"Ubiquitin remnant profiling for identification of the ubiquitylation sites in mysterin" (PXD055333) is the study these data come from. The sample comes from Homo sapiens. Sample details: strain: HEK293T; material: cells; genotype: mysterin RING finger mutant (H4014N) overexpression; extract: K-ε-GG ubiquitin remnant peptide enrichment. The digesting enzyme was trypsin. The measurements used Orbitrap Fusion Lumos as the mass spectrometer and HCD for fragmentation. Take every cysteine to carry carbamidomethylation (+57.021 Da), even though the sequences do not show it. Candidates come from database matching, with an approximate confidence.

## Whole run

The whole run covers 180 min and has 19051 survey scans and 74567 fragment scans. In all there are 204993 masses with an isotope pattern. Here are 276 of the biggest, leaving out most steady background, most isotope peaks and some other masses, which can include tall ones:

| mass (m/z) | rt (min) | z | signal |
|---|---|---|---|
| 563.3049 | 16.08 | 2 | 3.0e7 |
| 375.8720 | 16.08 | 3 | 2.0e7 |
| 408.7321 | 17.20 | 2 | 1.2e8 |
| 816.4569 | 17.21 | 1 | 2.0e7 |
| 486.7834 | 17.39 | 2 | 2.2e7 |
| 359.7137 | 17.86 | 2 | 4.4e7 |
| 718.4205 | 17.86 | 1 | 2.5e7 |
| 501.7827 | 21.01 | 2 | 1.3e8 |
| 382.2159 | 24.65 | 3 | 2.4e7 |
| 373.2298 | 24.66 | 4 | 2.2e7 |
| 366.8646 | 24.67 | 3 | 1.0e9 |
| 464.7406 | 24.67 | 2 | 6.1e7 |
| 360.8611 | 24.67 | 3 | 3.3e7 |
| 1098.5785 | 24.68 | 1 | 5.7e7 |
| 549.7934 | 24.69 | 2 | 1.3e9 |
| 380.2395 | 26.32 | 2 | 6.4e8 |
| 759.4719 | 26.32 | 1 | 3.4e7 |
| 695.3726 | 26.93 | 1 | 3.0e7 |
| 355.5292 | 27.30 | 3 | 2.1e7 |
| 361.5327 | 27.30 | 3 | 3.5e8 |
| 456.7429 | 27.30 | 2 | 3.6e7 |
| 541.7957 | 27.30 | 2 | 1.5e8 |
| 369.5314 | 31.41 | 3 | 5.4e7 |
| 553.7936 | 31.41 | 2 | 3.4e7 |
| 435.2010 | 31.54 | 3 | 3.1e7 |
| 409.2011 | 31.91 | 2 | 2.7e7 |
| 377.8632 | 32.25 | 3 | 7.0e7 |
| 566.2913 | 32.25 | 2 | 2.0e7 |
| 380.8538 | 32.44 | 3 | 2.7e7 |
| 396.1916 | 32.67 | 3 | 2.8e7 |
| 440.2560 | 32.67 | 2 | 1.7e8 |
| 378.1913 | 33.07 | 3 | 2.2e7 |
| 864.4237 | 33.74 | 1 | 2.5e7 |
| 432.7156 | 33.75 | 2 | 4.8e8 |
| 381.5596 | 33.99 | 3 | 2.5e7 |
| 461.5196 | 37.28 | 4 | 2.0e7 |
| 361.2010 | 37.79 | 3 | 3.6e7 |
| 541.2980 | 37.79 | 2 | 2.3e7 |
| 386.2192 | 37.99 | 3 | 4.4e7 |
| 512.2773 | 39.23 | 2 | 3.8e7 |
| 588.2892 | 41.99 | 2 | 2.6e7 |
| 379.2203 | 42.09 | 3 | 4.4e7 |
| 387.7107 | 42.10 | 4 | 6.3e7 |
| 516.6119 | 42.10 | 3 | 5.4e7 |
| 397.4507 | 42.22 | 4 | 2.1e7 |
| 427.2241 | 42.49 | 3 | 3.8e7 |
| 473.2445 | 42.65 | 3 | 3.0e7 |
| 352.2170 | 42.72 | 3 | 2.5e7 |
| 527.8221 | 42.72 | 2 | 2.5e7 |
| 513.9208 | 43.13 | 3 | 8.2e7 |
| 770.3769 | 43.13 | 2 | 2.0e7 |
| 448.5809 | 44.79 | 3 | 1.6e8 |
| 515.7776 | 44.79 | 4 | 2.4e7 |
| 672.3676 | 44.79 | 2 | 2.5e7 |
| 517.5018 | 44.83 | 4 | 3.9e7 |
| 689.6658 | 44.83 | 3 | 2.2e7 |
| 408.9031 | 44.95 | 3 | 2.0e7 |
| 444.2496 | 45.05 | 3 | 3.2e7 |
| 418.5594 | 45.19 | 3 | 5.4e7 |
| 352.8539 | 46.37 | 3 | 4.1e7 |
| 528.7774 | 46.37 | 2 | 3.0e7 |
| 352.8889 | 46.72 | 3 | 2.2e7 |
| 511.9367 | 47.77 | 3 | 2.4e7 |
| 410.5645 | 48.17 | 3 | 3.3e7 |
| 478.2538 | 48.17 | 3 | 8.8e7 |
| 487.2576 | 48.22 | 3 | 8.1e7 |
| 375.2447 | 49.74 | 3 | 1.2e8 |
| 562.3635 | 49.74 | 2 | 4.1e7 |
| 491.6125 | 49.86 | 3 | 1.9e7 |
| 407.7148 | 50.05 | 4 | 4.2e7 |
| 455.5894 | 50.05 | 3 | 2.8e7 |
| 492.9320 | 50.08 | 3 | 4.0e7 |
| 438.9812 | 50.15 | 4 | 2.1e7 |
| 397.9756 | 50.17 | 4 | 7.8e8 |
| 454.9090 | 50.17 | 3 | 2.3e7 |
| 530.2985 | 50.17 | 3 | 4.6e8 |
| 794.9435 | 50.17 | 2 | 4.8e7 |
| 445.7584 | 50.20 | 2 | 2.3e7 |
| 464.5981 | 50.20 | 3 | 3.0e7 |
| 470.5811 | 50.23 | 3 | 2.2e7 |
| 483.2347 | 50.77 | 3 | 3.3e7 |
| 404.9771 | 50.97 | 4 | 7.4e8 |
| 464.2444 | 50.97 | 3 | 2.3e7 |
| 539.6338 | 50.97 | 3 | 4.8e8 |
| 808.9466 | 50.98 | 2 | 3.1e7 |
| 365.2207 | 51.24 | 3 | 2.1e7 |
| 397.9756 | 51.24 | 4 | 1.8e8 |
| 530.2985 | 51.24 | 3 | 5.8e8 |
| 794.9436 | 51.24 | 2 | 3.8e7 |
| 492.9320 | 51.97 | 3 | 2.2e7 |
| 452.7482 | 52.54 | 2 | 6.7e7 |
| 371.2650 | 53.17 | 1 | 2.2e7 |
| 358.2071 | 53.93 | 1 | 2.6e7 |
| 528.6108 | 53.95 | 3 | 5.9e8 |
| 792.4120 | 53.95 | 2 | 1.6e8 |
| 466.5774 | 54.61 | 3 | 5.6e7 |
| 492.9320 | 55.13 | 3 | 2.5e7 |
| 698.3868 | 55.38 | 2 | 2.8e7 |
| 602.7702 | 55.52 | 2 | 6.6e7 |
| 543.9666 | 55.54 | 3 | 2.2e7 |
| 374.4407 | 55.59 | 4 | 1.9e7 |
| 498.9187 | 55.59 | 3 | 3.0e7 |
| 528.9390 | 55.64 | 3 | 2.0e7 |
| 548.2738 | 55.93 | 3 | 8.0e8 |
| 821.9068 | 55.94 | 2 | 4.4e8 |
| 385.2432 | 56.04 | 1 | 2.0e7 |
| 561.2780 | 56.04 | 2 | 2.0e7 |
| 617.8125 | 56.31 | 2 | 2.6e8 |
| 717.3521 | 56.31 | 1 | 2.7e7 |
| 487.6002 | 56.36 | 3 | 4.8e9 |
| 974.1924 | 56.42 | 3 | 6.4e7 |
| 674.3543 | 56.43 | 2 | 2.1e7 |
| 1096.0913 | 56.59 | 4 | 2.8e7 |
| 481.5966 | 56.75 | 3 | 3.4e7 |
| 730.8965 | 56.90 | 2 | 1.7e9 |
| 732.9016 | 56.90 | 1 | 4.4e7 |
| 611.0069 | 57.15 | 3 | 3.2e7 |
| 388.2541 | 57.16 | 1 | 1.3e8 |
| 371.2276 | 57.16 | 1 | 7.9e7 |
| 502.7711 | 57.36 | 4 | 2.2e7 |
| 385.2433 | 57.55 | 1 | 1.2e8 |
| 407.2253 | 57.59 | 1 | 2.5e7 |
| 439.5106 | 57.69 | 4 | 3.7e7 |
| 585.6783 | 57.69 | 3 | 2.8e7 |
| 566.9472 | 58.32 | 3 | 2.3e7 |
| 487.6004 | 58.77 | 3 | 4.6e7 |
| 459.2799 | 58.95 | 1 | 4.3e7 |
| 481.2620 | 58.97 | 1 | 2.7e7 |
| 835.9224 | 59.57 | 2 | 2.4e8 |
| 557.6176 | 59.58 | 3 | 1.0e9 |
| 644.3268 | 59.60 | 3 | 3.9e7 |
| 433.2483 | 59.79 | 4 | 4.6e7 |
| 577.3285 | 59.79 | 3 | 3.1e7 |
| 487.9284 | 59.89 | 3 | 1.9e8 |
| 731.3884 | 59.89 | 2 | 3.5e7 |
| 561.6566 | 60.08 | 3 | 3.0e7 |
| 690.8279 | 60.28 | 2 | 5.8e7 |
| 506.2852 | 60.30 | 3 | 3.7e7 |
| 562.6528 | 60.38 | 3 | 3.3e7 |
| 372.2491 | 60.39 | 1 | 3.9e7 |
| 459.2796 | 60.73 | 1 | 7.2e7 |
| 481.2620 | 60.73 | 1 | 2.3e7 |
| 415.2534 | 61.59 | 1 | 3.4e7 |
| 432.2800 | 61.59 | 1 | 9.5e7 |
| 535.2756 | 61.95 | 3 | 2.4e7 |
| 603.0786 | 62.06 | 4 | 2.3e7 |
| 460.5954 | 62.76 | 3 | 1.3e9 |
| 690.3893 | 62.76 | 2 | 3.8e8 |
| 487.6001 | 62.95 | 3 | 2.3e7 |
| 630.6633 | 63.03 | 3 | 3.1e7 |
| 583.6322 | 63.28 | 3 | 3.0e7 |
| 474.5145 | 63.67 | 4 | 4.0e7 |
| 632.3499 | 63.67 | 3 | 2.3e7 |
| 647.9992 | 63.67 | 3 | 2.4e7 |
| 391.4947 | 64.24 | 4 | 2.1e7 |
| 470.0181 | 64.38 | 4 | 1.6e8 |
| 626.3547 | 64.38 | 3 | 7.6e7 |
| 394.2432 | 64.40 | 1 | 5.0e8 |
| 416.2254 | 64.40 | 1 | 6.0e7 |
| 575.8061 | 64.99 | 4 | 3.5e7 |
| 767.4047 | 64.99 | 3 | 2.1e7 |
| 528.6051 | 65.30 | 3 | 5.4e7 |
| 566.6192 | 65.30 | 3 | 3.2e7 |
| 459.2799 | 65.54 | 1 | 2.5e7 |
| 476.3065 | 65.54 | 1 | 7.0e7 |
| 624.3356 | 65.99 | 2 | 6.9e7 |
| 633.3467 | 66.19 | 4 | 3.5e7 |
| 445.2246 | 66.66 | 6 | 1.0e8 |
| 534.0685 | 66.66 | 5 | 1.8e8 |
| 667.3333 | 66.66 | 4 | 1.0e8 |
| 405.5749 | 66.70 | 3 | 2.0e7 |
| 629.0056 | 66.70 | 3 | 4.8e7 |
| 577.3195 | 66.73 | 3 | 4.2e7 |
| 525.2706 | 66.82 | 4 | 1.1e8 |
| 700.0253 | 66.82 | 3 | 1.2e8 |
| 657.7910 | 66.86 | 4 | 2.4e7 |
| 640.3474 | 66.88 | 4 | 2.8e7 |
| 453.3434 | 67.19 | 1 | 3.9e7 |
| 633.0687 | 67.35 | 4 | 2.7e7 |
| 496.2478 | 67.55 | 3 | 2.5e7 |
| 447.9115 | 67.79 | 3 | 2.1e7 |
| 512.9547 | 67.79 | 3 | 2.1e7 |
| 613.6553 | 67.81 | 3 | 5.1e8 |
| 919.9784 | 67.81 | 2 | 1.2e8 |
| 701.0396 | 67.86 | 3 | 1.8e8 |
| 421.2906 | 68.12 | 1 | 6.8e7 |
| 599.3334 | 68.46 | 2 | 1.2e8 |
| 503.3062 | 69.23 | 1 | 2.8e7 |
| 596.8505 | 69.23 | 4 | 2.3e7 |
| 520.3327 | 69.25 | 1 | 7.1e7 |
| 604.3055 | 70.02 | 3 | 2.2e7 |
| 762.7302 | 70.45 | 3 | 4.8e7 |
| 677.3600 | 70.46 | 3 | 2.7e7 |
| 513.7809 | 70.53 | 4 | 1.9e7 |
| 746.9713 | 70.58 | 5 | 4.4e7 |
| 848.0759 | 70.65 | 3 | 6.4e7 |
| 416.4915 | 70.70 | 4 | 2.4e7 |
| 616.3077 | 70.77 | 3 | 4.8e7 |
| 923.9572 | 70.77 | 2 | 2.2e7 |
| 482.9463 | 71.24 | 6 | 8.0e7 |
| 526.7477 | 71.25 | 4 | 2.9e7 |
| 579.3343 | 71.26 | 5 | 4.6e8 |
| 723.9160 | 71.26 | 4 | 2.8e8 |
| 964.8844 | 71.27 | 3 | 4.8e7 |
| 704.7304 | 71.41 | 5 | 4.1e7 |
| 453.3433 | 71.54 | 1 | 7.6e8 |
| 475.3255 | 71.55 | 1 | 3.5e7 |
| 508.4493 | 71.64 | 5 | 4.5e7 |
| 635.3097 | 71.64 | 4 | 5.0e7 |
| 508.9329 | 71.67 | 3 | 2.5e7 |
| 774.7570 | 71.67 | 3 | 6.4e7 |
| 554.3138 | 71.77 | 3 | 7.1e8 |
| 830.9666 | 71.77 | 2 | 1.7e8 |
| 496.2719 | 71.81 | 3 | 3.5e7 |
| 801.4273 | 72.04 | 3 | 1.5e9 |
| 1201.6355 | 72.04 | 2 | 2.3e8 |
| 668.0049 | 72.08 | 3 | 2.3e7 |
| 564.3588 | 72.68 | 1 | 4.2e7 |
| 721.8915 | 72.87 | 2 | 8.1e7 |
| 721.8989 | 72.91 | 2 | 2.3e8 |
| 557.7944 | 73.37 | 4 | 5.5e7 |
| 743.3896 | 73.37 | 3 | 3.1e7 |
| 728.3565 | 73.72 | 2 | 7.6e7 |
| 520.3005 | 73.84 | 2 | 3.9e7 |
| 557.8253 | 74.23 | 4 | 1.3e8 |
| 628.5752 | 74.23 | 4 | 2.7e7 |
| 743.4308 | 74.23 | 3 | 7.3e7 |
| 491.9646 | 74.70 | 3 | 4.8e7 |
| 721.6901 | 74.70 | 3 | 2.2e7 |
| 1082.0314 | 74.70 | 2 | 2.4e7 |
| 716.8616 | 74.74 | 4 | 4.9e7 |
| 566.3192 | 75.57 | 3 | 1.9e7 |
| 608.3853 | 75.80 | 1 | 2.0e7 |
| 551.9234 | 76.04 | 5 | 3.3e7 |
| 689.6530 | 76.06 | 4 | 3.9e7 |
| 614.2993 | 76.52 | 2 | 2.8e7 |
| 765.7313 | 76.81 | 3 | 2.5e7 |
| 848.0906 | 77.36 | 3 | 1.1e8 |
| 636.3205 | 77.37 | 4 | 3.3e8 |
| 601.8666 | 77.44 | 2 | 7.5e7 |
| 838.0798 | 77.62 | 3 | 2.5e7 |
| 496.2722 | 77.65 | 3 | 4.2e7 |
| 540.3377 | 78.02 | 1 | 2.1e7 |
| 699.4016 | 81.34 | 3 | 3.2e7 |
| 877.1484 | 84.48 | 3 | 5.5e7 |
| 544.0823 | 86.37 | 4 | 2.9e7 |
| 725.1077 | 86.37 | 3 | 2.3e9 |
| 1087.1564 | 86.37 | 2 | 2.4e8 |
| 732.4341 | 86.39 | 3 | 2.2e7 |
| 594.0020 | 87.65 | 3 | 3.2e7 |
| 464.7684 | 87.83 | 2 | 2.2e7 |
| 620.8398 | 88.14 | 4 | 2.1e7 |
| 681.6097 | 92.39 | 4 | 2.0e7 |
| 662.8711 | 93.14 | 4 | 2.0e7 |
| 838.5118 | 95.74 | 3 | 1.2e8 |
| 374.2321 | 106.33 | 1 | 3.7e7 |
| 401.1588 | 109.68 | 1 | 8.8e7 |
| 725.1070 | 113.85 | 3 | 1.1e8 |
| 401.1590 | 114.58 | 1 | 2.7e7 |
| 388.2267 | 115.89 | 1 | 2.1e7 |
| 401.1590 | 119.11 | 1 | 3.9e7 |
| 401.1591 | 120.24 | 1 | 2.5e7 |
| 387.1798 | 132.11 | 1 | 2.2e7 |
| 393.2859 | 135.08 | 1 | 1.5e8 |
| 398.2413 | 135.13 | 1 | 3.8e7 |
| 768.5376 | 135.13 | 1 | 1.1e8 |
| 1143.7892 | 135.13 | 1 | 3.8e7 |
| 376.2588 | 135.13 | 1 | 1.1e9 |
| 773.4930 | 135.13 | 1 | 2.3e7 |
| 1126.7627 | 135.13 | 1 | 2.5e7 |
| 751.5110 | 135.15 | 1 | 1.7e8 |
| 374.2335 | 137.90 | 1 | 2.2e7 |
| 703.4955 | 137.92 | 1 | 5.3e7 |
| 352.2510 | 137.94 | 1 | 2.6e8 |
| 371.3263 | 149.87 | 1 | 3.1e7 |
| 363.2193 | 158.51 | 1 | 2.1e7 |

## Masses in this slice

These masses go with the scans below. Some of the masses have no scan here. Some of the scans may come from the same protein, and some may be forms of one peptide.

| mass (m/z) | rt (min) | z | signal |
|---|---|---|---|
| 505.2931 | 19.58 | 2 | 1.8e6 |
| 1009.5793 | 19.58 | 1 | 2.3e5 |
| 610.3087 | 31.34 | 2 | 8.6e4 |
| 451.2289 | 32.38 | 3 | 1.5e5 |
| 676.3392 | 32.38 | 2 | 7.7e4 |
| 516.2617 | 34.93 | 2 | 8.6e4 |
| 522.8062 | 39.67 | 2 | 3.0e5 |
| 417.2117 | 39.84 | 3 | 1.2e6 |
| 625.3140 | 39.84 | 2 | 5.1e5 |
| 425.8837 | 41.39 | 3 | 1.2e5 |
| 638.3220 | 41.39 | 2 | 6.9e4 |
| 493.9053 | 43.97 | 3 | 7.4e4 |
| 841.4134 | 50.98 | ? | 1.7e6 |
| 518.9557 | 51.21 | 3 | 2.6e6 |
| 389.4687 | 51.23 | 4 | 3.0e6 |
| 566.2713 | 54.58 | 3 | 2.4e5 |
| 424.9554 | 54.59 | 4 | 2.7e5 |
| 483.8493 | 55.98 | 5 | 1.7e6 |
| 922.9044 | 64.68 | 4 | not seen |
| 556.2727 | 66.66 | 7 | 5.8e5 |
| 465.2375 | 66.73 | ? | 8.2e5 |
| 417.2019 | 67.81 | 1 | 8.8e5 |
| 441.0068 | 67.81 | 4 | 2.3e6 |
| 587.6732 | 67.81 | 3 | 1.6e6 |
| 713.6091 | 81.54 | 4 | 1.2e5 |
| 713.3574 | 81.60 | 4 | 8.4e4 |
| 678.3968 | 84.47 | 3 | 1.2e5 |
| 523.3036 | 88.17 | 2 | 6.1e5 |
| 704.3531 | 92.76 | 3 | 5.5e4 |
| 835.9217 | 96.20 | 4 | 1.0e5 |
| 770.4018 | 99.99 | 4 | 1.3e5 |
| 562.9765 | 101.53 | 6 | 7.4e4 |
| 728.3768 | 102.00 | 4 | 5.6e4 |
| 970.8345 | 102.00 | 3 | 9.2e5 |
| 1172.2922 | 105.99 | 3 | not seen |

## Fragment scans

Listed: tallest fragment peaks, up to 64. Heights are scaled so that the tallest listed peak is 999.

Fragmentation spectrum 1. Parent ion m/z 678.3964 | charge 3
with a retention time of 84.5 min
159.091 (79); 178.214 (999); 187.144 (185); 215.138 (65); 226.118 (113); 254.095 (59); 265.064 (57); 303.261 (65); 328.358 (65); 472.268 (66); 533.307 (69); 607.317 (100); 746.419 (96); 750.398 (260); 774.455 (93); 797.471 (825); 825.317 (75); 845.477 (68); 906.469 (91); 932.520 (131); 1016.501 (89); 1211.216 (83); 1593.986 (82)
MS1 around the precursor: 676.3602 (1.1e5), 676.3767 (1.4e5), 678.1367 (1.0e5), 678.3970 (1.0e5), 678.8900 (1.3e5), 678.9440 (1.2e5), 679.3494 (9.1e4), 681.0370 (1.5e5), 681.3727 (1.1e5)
Candidate: TIPQPPILQLSVEK[+114.0429]LSR (fairly confident)
Protein: Protein transport protein Sec24A (SEC24A, O95486)
Annotated peaks:
187.144: a2
215.138: b2
533.307: int PQPPI
746.419: y5
797.471: y13++
845.477: y6
932.520: y7

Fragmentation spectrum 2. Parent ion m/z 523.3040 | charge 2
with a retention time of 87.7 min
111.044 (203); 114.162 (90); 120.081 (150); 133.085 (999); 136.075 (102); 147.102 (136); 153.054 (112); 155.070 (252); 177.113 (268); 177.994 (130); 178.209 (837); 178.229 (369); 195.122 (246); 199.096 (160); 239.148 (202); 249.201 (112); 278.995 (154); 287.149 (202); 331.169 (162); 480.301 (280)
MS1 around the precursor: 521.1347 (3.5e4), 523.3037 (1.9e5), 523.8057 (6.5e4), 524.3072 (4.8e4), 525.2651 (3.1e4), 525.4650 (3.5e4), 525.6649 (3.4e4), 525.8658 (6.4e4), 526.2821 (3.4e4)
Candidate: none found

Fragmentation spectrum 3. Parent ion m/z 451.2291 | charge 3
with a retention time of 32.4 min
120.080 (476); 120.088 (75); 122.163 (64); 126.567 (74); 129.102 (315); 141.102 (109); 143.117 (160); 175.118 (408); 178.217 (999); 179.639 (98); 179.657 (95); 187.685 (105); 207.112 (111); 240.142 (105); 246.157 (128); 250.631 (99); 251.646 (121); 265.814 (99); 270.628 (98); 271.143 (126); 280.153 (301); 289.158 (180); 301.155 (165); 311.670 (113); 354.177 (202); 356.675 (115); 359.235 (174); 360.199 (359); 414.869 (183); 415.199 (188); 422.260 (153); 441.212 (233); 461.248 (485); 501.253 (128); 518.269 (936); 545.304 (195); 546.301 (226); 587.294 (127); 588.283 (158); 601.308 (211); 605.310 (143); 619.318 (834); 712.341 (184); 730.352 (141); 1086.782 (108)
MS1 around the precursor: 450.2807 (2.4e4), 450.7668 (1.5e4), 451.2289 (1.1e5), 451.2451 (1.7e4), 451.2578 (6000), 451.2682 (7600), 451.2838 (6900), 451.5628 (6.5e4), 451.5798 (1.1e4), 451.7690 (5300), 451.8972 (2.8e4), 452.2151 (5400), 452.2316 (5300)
Candidate: QK[+114.0429]SFQTGTNAR (confident)
Protein: Protein transport protein Sec24A (SEC24A, O95486)
Annotated peaks:
120.080: imm. F
175.118: y1
246.157: y2
250.631: y5-H2O++
301.155: y6-H2O++
354.177: b2-NH3
360.199: y3
441.212: b3-NH3
461.248: y4
518.269: y5
587.294: b4-H2O
588.283: b4-NH3
601.308: y6-H2O
605.310: b4
619.318: y6
730.352: y7-NH3

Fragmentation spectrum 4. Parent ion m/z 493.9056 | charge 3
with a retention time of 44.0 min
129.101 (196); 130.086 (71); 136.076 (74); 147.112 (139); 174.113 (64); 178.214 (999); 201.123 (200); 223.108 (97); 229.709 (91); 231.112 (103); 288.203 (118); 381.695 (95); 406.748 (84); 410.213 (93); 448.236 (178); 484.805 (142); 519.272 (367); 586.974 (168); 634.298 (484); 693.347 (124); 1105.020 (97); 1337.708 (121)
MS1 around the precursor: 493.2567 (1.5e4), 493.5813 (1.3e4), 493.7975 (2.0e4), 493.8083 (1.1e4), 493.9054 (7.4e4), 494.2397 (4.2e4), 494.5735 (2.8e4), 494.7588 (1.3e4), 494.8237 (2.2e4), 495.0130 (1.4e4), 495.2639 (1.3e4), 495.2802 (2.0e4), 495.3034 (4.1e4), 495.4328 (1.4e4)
Candidate: QFEQAK[+114.0429]DACLR (fairly confident)
Protein: Gamma-soluble NSF attachment protein (NAPG, Q99747)
Annotated peaks:
288.203: y2
448.236: y3
519.272: y4
634.298: y5

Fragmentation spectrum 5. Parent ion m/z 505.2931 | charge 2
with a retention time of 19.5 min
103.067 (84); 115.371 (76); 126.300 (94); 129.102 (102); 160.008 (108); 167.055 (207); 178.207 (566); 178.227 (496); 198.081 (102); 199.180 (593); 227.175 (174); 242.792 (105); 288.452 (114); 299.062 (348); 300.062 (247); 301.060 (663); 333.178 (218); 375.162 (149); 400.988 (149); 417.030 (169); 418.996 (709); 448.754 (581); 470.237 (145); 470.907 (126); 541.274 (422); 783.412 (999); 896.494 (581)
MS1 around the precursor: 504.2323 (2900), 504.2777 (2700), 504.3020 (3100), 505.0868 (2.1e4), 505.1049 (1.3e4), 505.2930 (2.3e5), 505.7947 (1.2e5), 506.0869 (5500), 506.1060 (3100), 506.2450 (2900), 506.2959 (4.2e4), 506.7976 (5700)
Candidate: ILK[+114.0429]AHGEK (confident)
Protein: Cullin-9 (CUL9, Q8IWT3)
Annotated peaks:
129.102: y1-H2O
199.180: a2
227.175: b2
333.178: y3
448.754: y7++
470.237: y4
541.274: y5
783.412: y6
896.494: y7

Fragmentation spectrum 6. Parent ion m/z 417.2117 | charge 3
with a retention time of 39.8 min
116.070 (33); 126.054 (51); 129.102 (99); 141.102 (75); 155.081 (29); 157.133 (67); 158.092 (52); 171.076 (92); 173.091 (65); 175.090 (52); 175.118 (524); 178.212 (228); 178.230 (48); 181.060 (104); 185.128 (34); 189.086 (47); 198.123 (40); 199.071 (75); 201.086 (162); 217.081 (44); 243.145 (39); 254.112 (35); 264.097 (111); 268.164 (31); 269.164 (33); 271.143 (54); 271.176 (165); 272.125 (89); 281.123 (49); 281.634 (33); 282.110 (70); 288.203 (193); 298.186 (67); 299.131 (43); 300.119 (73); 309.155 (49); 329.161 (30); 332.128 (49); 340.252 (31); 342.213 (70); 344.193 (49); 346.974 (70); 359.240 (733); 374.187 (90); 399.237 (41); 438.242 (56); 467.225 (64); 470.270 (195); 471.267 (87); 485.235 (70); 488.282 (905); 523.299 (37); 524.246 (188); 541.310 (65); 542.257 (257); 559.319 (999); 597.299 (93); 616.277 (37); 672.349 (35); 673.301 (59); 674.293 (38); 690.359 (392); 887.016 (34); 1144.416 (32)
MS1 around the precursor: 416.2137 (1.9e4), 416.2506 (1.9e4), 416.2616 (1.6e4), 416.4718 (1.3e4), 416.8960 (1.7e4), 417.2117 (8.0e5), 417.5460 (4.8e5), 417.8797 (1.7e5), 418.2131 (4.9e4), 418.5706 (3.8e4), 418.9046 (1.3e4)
Candidate: ESTK[+114.0429]MAEAIR (confident)
Protein: Chromodomain Y-like protein (CDYL, Q9Y232)
Annotated peaks:
157.133: int AI-CO
158.092: y1-NH3
173.091: int AE-CO
175.118: y1
185.128: int AI
189.086: a2
199.071: b2-H2O
201.086: int AE
217.081: b2
271.176: y2-NH3
272.125: b4-NH3++
288.203: y2
300.119: b3-H2O
332.128: int MAE
342.213: y3-NH3
344.193: int TK[+114.0429]
359.240: y3
374.187: int K[+114.0429]M
470.270: y4-H2O
488.282: y4
541.310: y5-H2O
542.257: b4-H2O
559.319: y5
672.349: y6-H2O
673.301: b5-H2O
690.359: y6

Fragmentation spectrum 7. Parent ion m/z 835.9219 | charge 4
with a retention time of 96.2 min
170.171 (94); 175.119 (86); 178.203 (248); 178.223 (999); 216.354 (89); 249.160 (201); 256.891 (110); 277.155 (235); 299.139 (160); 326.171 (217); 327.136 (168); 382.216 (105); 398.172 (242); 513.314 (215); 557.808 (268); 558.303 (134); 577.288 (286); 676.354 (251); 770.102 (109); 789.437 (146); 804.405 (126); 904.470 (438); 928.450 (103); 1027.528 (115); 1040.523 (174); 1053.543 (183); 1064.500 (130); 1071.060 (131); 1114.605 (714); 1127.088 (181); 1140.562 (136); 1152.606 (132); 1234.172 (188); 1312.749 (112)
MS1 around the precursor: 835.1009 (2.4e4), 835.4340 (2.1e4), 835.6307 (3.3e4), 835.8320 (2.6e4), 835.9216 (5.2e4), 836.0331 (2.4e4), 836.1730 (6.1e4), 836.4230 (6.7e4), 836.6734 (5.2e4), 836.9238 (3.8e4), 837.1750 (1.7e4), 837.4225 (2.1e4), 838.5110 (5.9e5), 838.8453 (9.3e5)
Candidate: YYALCGFGGVLSCGLTHTAVVPLDLVK[+114.0429]CR (fairly confident)
Protein: a variant or close relative of Solute carrier family 25 member 3 (SLC25A3, Q00325)
Annotated peaks:
175.119: y1
299.139: a2
326.171: int PLD
327.136: b2
398.172: b3
557.808: y8++
577.288: y3
676.354: y4
789.437: y5
904.470: y6
1064.500: b20++
1114.605: y8
1127.088: y19++
1312.749: y10

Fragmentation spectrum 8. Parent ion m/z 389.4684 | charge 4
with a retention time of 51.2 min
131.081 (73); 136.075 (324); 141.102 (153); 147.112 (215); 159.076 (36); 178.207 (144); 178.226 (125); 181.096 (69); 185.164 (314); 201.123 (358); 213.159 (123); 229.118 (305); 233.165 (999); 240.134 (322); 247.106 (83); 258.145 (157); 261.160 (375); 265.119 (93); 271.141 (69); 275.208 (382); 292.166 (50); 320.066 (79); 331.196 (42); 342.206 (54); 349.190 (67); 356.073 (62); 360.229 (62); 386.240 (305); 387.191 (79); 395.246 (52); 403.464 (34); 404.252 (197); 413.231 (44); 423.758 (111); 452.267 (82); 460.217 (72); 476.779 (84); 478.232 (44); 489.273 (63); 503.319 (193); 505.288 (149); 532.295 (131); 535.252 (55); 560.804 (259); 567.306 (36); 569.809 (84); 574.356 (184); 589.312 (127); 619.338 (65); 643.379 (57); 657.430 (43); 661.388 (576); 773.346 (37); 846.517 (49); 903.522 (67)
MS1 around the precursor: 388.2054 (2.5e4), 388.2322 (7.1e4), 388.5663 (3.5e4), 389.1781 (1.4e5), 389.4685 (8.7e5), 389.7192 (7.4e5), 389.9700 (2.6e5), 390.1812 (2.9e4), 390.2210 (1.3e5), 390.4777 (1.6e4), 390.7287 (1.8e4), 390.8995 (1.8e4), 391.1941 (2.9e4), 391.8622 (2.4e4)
Candidate: FLVEYK[+114.0429]SAVEKK (confident)
Protein: Histone acetyltransferase type B catalytic subunit (HAT1, O14929)
Annotated peaks:
131.081: int SA-CO
136.075: imm. Y
147.112: y1
159.076: int SA
185.164: int LV-CO
201.123: int VE-CO
213.159: int LV
229.118: int VE
233.165: a2
240.134: int EK-H2O
258.145: int EK
261.160: b2
275.208: y2
331.196: y6++
360.229: b3
386.240: y3-H2O
387.191: int SAVE
404.252: y3
452.267: y7++
489.273: b4
503.319: y4
535.252: int EYK[+114.0429]
567.306: b9-H2O++
574.356: y5
589.312: y9-H2O++
643.379: y6-H2O
661.388: y6
903.522: y7

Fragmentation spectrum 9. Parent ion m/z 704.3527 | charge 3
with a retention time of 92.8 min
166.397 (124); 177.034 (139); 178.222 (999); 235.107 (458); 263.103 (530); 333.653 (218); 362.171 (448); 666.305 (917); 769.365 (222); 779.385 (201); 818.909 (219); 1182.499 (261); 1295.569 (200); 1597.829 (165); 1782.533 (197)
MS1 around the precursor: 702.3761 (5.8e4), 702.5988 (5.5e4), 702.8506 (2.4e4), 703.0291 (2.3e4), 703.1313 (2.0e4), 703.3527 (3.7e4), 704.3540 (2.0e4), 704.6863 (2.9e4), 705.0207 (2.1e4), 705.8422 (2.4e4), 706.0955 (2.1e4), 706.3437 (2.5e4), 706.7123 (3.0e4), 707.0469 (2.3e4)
Candidate: DFVLVK[+114.0429]LCQDLPCFSR (confident)
Protein: Histone acetyltransferase type B catalytic subunit (HAT1, O14929)
Annotated peaks:
235.107: a2
263.103: b2
333.653: y5++
362.171: b3
666.305: y5
769.365: y11++
779.385: y6
818.909: y12++
1182.499: y9
1295.569: y10

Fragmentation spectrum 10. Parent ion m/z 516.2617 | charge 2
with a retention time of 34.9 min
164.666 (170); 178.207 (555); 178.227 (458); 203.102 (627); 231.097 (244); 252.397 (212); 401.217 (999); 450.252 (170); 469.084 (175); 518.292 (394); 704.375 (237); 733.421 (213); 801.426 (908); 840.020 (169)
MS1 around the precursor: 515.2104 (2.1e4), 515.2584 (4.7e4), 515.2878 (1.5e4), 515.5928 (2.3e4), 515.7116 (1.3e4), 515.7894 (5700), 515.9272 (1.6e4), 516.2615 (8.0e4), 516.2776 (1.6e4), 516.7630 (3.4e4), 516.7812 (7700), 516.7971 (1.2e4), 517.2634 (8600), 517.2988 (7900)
Candidate: TEPWK[+114.0429]EK (fairly confident) / TEPWKEK[+114.0429] (doubtful)
Protein: Putative Polycomb group protein ASXL3 (ASXL3, Q9C0F0)
Annotated peaks (first sequence):
203.102: a2
231.097: b2
401.217: y5++
518.292: y3
704.375: y4
801.426: y5

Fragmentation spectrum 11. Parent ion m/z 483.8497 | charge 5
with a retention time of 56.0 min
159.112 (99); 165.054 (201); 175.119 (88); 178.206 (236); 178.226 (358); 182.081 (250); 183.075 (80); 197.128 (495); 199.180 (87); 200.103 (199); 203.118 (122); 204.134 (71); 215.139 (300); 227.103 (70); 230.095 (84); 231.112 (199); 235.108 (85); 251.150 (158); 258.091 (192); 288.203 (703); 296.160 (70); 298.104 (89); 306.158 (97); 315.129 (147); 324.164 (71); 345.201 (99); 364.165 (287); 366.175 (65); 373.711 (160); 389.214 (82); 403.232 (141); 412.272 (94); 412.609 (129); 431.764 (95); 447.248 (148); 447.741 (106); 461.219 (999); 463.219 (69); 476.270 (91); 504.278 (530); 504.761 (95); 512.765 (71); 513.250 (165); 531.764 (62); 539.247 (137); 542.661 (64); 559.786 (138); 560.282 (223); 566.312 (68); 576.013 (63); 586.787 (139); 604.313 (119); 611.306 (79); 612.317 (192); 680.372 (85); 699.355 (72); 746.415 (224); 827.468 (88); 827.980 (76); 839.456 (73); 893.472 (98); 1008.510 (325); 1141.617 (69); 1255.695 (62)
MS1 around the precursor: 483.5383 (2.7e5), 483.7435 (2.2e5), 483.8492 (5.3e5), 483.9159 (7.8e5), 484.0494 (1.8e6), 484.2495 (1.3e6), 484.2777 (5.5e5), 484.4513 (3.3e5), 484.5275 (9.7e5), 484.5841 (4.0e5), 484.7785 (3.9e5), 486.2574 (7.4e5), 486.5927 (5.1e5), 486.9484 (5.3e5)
Candidate: LHDFVSK[+114.0429]TVIKPESCVPCGK (leaning) / LHDFVSKTVIK[+114.0429]PESCVPCGK (doubtful)
Protein: Rac GTPase-activating protein 1 (RACGAP1, Q9H0H5)
Annotated peaks (first sequence):
204.134: y2
231.112: y4++
251.150: b2
364.165: y3
366.175: b3
461.219: y4
512.765: b8-H2O++
513.250: b4
560.282: y5
612.317: b5
699.355: b6
839.456: b14-H2O++
1141.617: b9

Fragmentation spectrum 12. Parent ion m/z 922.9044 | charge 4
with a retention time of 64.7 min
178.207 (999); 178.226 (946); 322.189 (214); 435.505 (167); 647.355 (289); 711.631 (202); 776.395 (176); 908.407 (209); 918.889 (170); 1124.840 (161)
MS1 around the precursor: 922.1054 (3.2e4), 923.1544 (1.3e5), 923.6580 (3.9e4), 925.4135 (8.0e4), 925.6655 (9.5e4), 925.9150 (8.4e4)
Candidate: YCADQQPENHEVDTSVSGAGCTTYK[+114.0429]EPLDFR (tentative)
Protein: RAB7A-interacting MON1-CCZ1 complex subunit 1 (RIMOC1, A6NDU8), if the peptide is right
Annotated peaks:
322.189: y2
647.355: y5
776.395: y6
908.407: y15++

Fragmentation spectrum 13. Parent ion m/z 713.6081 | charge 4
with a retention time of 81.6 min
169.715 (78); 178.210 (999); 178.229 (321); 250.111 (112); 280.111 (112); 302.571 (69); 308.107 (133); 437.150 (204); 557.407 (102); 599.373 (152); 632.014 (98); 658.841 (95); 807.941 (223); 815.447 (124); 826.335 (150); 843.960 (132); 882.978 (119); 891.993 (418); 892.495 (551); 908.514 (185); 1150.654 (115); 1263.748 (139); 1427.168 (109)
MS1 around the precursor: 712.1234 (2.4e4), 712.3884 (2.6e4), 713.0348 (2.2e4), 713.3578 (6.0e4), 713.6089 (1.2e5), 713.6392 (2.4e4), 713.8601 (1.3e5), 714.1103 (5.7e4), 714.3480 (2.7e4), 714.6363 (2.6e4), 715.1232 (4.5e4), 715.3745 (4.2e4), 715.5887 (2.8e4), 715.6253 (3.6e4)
Candidate: CFEFELNQPATSYLK[+114.0429]ATHPELIK isolated at M+1 (fairly confident)
Protein: F-box/LRR-repeat protein 3 (FBXL3, Q9UKT7)
Annotated peaks:
280.111: a2
308.107: b2
437.150: b3
599.373: y5
807.941: y13++
826.335: b6
882.978: y15-H2O++
891.993: y15++
892.495: y15++ 13C
908.514: y8
1150.654: y9
1263.748: y10

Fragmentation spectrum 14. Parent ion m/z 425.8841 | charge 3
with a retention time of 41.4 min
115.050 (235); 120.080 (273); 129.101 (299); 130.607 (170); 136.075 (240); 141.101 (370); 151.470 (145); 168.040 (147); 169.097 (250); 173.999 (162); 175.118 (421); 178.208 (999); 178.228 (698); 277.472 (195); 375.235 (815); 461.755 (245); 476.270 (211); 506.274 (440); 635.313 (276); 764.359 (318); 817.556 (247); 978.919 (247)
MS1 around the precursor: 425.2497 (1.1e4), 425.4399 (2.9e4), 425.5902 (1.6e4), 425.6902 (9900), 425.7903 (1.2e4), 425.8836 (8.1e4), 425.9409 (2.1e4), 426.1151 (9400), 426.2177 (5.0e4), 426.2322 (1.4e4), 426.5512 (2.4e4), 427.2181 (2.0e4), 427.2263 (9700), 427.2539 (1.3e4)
Candidate: APTK[+114.0429]EEMSLR (confident)
Protein: Abnormal spindle-like microcephaly-associated protein (ASPM, Q8IZT6)
Annotated peaks:
141.101: a2
169.097: b2
175.118: y1
375.235: y3
506.274: y4
635.313: y5
764.359: y6

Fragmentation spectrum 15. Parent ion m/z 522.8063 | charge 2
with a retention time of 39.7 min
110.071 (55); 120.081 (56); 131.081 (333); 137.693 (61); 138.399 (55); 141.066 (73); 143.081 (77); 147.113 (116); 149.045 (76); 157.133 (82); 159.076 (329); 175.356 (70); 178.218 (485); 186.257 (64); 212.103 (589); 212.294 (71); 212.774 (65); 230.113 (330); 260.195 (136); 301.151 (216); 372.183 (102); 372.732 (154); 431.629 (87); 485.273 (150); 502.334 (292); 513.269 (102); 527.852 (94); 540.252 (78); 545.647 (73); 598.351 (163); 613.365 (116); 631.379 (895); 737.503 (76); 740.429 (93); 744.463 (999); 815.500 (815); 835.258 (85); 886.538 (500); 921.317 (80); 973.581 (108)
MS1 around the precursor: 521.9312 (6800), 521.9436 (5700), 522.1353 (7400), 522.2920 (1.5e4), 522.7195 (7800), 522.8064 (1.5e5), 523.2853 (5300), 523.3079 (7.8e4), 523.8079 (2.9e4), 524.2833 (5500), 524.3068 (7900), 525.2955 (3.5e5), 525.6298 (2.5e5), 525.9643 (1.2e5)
Candidate: ASAALEK[+114.0429]LK (fairly confident)
Protein: RAB7A-interacting MON1-CCZ1 complex subunit 1 (RIMOC1, A6NDU8)
Annotated peaks:
131.081: a2
141.066: b2-H2O
143.081: int AA
147.113: y1
159.076: b2
212.103: b3-H2O
230.113: b3
260.195: y2
301.151: b4
372.732: y5++
485.273: int LEK[+114.0429]
502.334: y3
598.351: int LEK[+114.0429]L
613.365: y4-H2O
631.379: y4
744.463: y5
815.500: y6
886.538: y7
973.581: y8

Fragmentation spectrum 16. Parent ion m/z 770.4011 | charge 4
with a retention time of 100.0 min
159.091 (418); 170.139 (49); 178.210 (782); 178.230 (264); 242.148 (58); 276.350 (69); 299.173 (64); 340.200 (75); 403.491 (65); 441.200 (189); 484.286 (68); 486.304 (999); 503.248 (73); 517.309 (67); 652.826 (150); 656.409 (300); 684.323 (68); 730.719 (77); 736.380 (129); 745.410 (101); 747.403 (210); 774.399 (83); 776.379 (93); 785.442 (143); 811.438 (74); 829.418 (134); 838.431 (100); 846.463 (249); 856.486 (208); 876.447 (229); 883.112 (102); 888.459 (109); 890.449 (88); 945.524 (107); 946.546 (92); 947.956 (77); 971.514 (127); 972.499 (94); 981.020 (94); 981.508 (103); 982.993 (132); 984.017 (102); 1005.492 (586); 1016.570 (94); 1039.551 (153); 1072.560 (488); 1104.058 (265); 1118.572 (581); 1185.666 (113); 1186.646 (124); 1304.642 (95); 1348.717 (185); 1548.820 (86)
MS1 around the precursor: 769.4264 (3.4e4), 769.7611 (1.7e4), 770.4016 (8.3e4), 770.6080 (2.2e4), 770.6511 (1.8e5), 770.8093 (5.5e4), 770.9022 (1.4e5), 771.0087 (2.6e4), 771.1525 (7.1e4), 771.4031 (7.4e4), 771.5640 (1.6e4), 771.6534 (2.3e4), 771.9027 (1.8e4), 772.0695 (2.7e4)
Candidate: YVNLM[+15.9949]EQRAK[+114.0429]QLAALTLEDEEEVKK (tentative)
Protein: 1-phosphatidylinositol 4,5-bisphosphate phosphodiesterase beta-1 (PLCB1, Q9NQ66), if the peptide is right
Annotated peaks:
486.304: y4-NH3
503.248: y8++
785.442: y14-H2O++
829.418: b13-H2O++
838.431: b13++
876.447: y7
972.499: y24+++
981.020: b16++
1005.492: y8
1118.572: y9

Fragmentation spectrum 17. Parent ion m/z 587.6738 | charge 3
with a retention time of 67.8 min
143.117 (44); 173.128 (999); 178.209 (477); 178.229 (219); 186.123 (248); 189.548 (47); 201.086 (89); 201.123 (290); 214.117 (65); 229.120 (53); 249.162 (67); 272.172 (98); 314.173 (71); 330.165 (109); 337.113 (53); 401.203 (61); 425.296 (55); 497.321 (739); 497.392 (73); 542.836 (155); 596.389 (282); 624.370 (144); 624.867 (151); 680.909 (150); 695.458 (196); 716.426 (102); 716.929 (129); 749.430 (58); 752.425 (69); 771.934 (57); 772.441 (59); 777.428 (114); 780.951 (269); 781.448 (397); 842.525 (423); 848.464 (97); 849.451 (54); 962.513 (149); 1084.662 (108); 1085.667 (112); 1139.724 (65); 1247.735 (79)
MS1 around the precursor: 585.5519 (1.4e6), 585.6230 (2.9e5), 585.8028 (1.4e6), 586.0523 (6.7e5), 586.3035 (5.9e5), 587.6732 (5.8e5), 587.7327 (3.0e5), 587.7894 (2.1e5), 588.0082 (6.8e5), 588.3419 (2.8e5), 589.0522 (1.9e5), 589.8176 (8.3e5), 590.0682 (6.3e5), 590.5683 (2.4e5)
Candidate: TVEALYK[+114.0429]FVVPKPR (confident)
Protein: Solute carrier family 25 member 3 (SLC25A3, Q00325)
Annotated peaks:
173.128: a2
201.086: int EA
201.123: b2
229.120: int VE
249.162: y4++
272.172: y2
314.173: int EAL
330.165: b3
401.203: b4
497.321: y4
542.836: y8++
596.389: y5
624.370: y9++
624.867: y9++ 13C
680.909: y10++
695.458: y6
716.426: y11++
716.929: y11++ 13C
772.441: y12-NH3++
780.951: y12++
781.448: y12++ 13C
842.525: y7
1084.662: y8
1085.667: y8 13C
1247.735: y9

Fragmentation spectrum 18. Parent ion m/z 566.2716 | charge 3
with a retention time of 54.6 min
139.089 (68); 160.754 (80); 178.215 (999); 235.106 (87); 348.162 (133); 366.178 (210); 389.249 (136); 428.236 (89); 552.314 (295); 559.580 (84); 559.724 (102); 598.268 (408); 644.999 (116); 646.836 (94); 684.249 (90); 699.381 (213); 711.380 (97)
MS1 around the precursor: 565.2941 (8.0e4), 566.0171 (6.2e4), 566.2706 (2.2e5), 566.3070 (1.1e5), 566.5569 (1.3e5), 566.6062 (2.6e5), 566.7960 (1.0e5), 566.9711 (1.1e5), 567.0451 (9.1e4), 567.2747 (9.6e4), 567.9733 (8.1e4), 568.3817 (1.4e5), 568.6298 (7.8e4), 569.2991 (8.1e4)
Candidate: DIHMTPSTDFYK[+114.0429]K (fairly confident) / DIHMTPSTDFYKK[+114.0429] (doubtful)
Protein: Protein transport protein Sec24A (SEC24A, O95486)
Annotated peaks (first sequence):
348.162: b6++
366.178: b3
389.249: y2
552.314: y3
598.268: b5
699.381: y4

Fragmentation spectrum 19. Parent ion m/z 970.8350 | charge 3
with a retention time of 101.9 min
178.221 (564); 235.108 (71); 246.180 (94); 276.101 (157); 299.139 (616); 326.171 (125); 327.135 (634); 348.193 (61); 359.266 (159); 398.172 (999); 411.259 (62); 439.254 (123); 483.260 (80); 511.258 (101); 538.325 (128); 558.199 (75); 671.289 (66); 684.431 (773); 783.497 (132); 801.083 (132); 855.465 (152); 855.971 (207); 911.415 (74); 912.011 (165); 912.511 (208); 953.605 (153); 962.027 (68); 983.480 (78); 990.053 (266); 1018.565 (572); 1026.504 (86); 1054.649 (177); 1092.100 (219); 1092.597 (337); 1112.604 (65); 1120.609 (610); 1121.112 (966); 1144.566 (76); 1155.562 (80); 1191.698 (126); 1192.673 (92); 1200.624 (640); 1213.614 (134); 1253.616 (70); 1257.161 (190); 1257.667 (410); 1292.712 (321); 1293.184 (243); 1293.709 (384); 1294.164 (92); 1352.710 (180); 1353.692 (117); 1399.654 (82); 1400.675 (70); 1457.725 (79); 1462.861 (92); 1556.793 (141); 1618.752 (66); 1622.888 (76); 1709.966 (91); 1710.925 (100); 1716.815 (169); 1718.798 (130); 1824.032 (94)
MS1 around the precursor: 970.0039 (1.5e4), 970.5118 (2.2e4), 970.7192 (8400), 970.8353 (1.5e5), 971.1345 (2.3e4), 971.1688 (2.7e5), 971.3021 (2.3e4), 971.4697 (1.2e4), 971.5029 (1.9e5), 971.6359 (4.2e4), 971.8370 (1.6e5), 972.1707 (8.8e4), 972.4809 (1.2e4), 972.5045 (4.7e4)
Compared with scan 7, this peptide measures about 430.18 Da lighter. Shared peaks include scan 7's b2 and b3. Moved by the same mass, divided by the ion's charge: that scan's y4 to 246.180 (y2 here), y5 to 359.266 (y3 here), y8 to 684.431 (y6 here), y19++ to 912.011 (y17++ here).
Candidate: YYALCGFGGVLSCGLTHTAVVPLDLVK (confident)
Protein: a variant or close relative of Solute carrier family 25 member 3 (SLC25A3, Q00325)
Annotated peaks:
235.108: int YA
246.180: y2
299.139: a2
326.171: int PLD
327.135: b2
348.193: int YAL
359.266: y3
398.172: b3
439.254: int PLDL
483.260: a4
511.258: b4
538.325: int PLDLV
671.289: b5
684.431: y6
783.497: y7
855.465: y16++
855.971: y16++ 13C
912.011: y17++
912.511: y17++ 13C
953.605: y9
990.053: y19++
1018.565: y20++
1054.649: y10
1092.100: y21++
1092.597: y21++ 13C
1120.609: y22++
1121.112: y22++ 13C
1191.698: y11
1200.624: y23++
1257.161: y24++
1257.667: y24++ 13C
1462.861: y14
1618.752: b15
1622.888: y15

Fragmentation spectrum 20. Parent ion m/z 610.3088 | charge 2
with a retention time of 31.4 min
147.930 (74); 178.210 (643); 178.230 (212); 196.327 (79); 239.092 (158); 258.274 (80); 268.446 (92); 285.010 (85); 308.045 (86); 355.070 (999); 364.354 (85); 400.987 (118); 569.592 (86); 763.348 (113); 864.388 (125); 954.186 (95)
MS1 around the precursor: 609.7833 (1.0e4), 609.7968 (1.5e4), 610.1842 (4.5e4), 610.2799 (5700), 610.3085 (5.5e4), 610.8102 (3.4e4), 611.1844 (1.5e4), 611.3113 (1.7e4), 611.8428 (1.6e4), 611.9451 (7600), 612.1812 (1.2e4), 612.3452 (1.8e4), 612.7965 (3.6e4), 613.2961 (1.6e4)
Candidate: K[+114.0429]LTAQEACGK (tentative)
Protein: Chromodomain Y-like protein (CDYL, Q9Y232), if the peptide is right
Annotated peaks:
763.348: y7
864.388: y8

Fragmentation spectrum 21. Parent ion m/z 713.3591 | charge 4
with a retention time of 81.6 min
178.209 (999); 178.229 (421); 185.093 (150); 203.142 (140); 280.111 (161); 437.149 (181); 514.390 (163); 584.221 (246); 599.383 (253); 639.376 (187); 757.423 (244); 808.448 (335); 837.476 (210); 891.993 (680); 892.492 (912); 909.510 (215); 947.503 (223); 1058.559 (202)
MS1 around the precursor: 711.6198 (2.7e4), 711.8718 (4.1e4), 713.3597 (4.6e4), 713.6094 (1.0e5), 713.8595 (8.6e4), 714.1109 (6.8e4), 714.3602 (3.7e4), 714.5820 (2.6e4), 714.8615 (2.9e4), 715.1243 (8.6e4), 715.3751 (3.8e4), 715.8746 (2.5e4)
Candidate: CFEFELNQPATSYLK[+114.0429]ATHPELIK (fairly confident)
Protein: F-box/LRR-repeat protein 3 (FBXL3, Q9UKT7)
Annotated peaks:
280.111: a2
437.149: b3
584.221: b4
599.383: y5
757.423: y12++
837.476: y7
891.993: y15++
892.492: y15++ 13C
947.503: y16-NH3++

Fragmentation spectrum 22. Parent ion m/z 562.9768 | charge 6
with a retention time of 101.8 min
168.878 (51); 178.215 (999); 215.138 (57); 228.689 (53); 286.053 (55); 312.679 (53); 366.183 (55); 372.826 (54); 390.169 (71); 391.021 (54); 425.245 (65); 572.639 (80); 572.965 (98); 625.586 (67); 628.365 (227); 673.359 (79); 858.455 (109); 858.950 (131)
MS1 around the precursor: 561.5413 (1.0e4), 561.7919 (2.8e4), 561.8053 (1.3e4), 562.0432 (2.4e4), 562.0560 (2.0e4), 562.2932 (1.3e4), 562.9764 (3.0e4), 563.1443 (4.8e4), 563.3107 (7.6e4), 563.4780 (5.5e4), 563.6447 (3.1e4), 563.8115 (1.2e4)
Candidate: KGELSIIPYEITLLSPCLHM[+15.9949]LPHLHFGLK (tentative)
Protein: Lysine--tRNA ligase (KARS1, Q15046), if the peptide is right
Annotated peaks:
390.169: int PYE
572.639: y14+++
628.365: b6
673.359: y11++
858.455: y14++
858.950: y14++ 13C

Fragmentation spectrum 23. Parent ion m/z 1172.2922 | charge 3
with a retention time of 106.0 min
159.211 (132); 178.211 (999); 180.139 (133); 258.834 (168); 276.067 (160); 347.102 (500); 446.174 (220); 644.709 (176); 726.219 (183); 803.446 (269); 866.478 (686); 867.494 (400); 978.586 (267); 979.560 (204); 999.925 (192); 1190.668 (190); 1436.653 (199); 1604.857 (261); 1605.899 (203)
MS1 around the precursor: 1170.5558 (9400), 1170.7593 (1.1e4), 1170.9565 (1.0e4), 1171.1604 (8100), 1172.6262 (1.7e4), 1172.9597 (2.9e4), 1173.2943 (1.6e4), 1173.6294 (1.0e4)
Candidate: CDAVLCTLPLGVLK[+114.0429]QQPPAVQFVPPLPEWK (tentative)
Protein: Lysine-specific histone demethylase 1A (KDM1A, O60341), if the peptide is right
Annotated peaks:
276.067: b2
347.102: b3
446.174: b4
866.478: y7
1604.857: y14

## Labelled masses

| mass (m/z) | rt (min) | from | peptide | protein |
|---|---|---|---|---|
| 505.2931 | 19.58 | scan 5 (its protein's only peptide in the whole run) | ILK[+114.0429]AHGEK | CUL9 (rests on one peptide) |
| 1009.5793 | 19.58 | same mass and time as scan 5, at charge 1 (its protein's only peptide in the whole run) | ILK[+114.0429]AHGEK | CUL9 (rests on one peptide) |
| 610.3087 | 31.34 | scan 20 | K[+114.0429]LTAQEACGK (uncertain) | CDYL, if the peptide is right |
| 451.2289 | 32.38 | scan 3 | QK[+114.0429]SFQTGTNAR | SEC24A |
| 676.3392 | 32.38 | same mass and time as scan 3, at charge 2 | QK[+114.0429]SFQTGTNAR | SEC24A |
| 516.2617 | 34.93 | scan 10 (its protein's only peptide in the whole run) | TEPWK[+114.0429]EK (site uncertain) | ASXL3 (rests on one peptide) |
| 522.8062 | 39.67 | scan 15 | ASAALEK[+114.0429]LK | RIMOC1 |
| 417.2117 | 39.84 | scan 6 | ESTK[+114.0429]MAEAIR | CDYL |
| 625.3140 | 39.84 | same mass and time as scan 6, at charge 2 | ESTK[+114.0429]MAEAIR | CDYL |
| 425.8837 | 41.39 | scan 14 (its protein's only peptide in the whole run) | APTK[+114.0429]EEMSLR | ASPM (rests on one peptide) |
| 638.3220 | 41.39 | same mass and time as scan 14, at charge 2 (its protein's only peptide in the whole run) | APTK[+114.0429]EEMSLR | ASPM (rests on one peptide) |
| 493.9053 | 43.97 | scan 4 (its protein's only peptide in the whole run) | QFEQAK[+114.0429]DACLR | NAPG (rests on one peptide) |
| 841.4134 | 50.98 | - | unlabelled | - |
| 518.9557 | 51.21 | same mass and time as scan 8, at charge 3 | FLVEYK[+114.0429]SAVEKK | HAT1 |
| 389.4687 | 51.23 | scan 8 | FLVEYK[+114.0429]SAVEKK | HAT1 |
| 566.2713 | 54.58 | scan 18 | DIHMTPSTDFYK[+114.0429]K (site uncertain) | SEC24A |
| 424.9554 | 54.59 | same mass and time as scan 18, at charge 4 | DIHMTPSTDFYK[+114.0429]K (site uncertain) | SEC24A |
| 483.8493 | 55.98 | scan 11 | LHDFVSK[+114.0429]TVIKPESCVPCGK (site uncertain) | RACGAP1 |
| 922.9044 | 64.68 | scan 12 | YCADQQPENHEVDTSVSGAGCTTYK[+114.0429]EPLDFR (uncertain) | RIMOC1, if the peptide is right |
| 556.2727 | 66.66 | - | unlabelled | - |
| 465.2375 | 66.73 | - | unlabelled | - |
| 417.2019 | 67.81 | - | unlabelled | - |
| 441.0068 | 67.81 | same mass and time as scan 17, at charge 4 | TVEALYK[+114.0429]FVVPKPR | SLC25A3 |
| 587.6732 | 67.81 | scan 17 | TVEALYK[+114.0429]FVVPKPR | SLC25A3 |
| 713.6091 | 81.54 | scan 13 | CFEFELNQPATSYLK[+114.0429]ATHPELIK isolated at M+1 | FBXL3 |
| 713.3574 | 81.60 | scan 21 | CFEFELNQPATSYLK[+114.0429]ATHPELIK | FBXL3 |
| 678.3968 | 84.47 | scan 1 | TIPQPPILQLSVEK[+114.0429]LSR | SEC24A |
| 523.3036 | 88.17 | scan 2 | unlabelled | - |
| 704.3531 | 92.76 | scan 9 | DFVLVK[+114.0429]LCQDLPCFSR | HAT1 |
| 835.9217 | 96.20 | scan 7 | YYALCGFGGVLSCGLTHTAVVPLDLVK[+114.0429]CR | a variant or close relative of SLC25A3 |
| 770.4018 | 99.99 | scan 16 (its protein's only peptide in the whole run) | YVNLM[+15.9949]EQRAK[+114.0429]QLAALTLEDEEEVKK (only a guess) | PLCB1, if the peptide is right (rests on one peptide) |
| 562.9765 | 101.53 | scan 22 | KGELSIIPYEITLLSPCLHM[+15.9949]LPHLHFGLK (uncertain) | KARS1, if the peptide is right |
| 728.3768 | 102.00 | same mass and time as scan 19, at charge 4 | YYALCGFGGVLSCGLTHTAVVPLDLVK | a variant or close relative of SLC25A3 |
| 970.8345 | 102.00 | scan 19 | YYALCGFGGVLSCGLTHTAVVPLDLVK | a variant or close relative of SLC25A3 |
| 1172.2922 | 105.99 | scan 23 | CDAVLCTLPLGVLK[+114.0429]QQPPAVQFVPPLPEWK (uncertain) | KDM1A, if the peptide is right |

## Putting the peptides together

- Scans 1, 3 and 18: 3 peptides of Protein transport protein Sec24A (SEC24A, O95486). These scans cover residues 663-675, 909-919 and 964-980 of its 1093 residues.
- Scans 7, 17 and 19: 3 peptides of Solute carrier family 25 member 3 (SLC25A3, Q00325) or of its close relatives.
- Scans 8 and 9: 2 peptides of Histone acetyltransferase type B catalytic subunit (HAT1, O14929). These scans cover residues 10-21 and 287-302 of its 419 residues.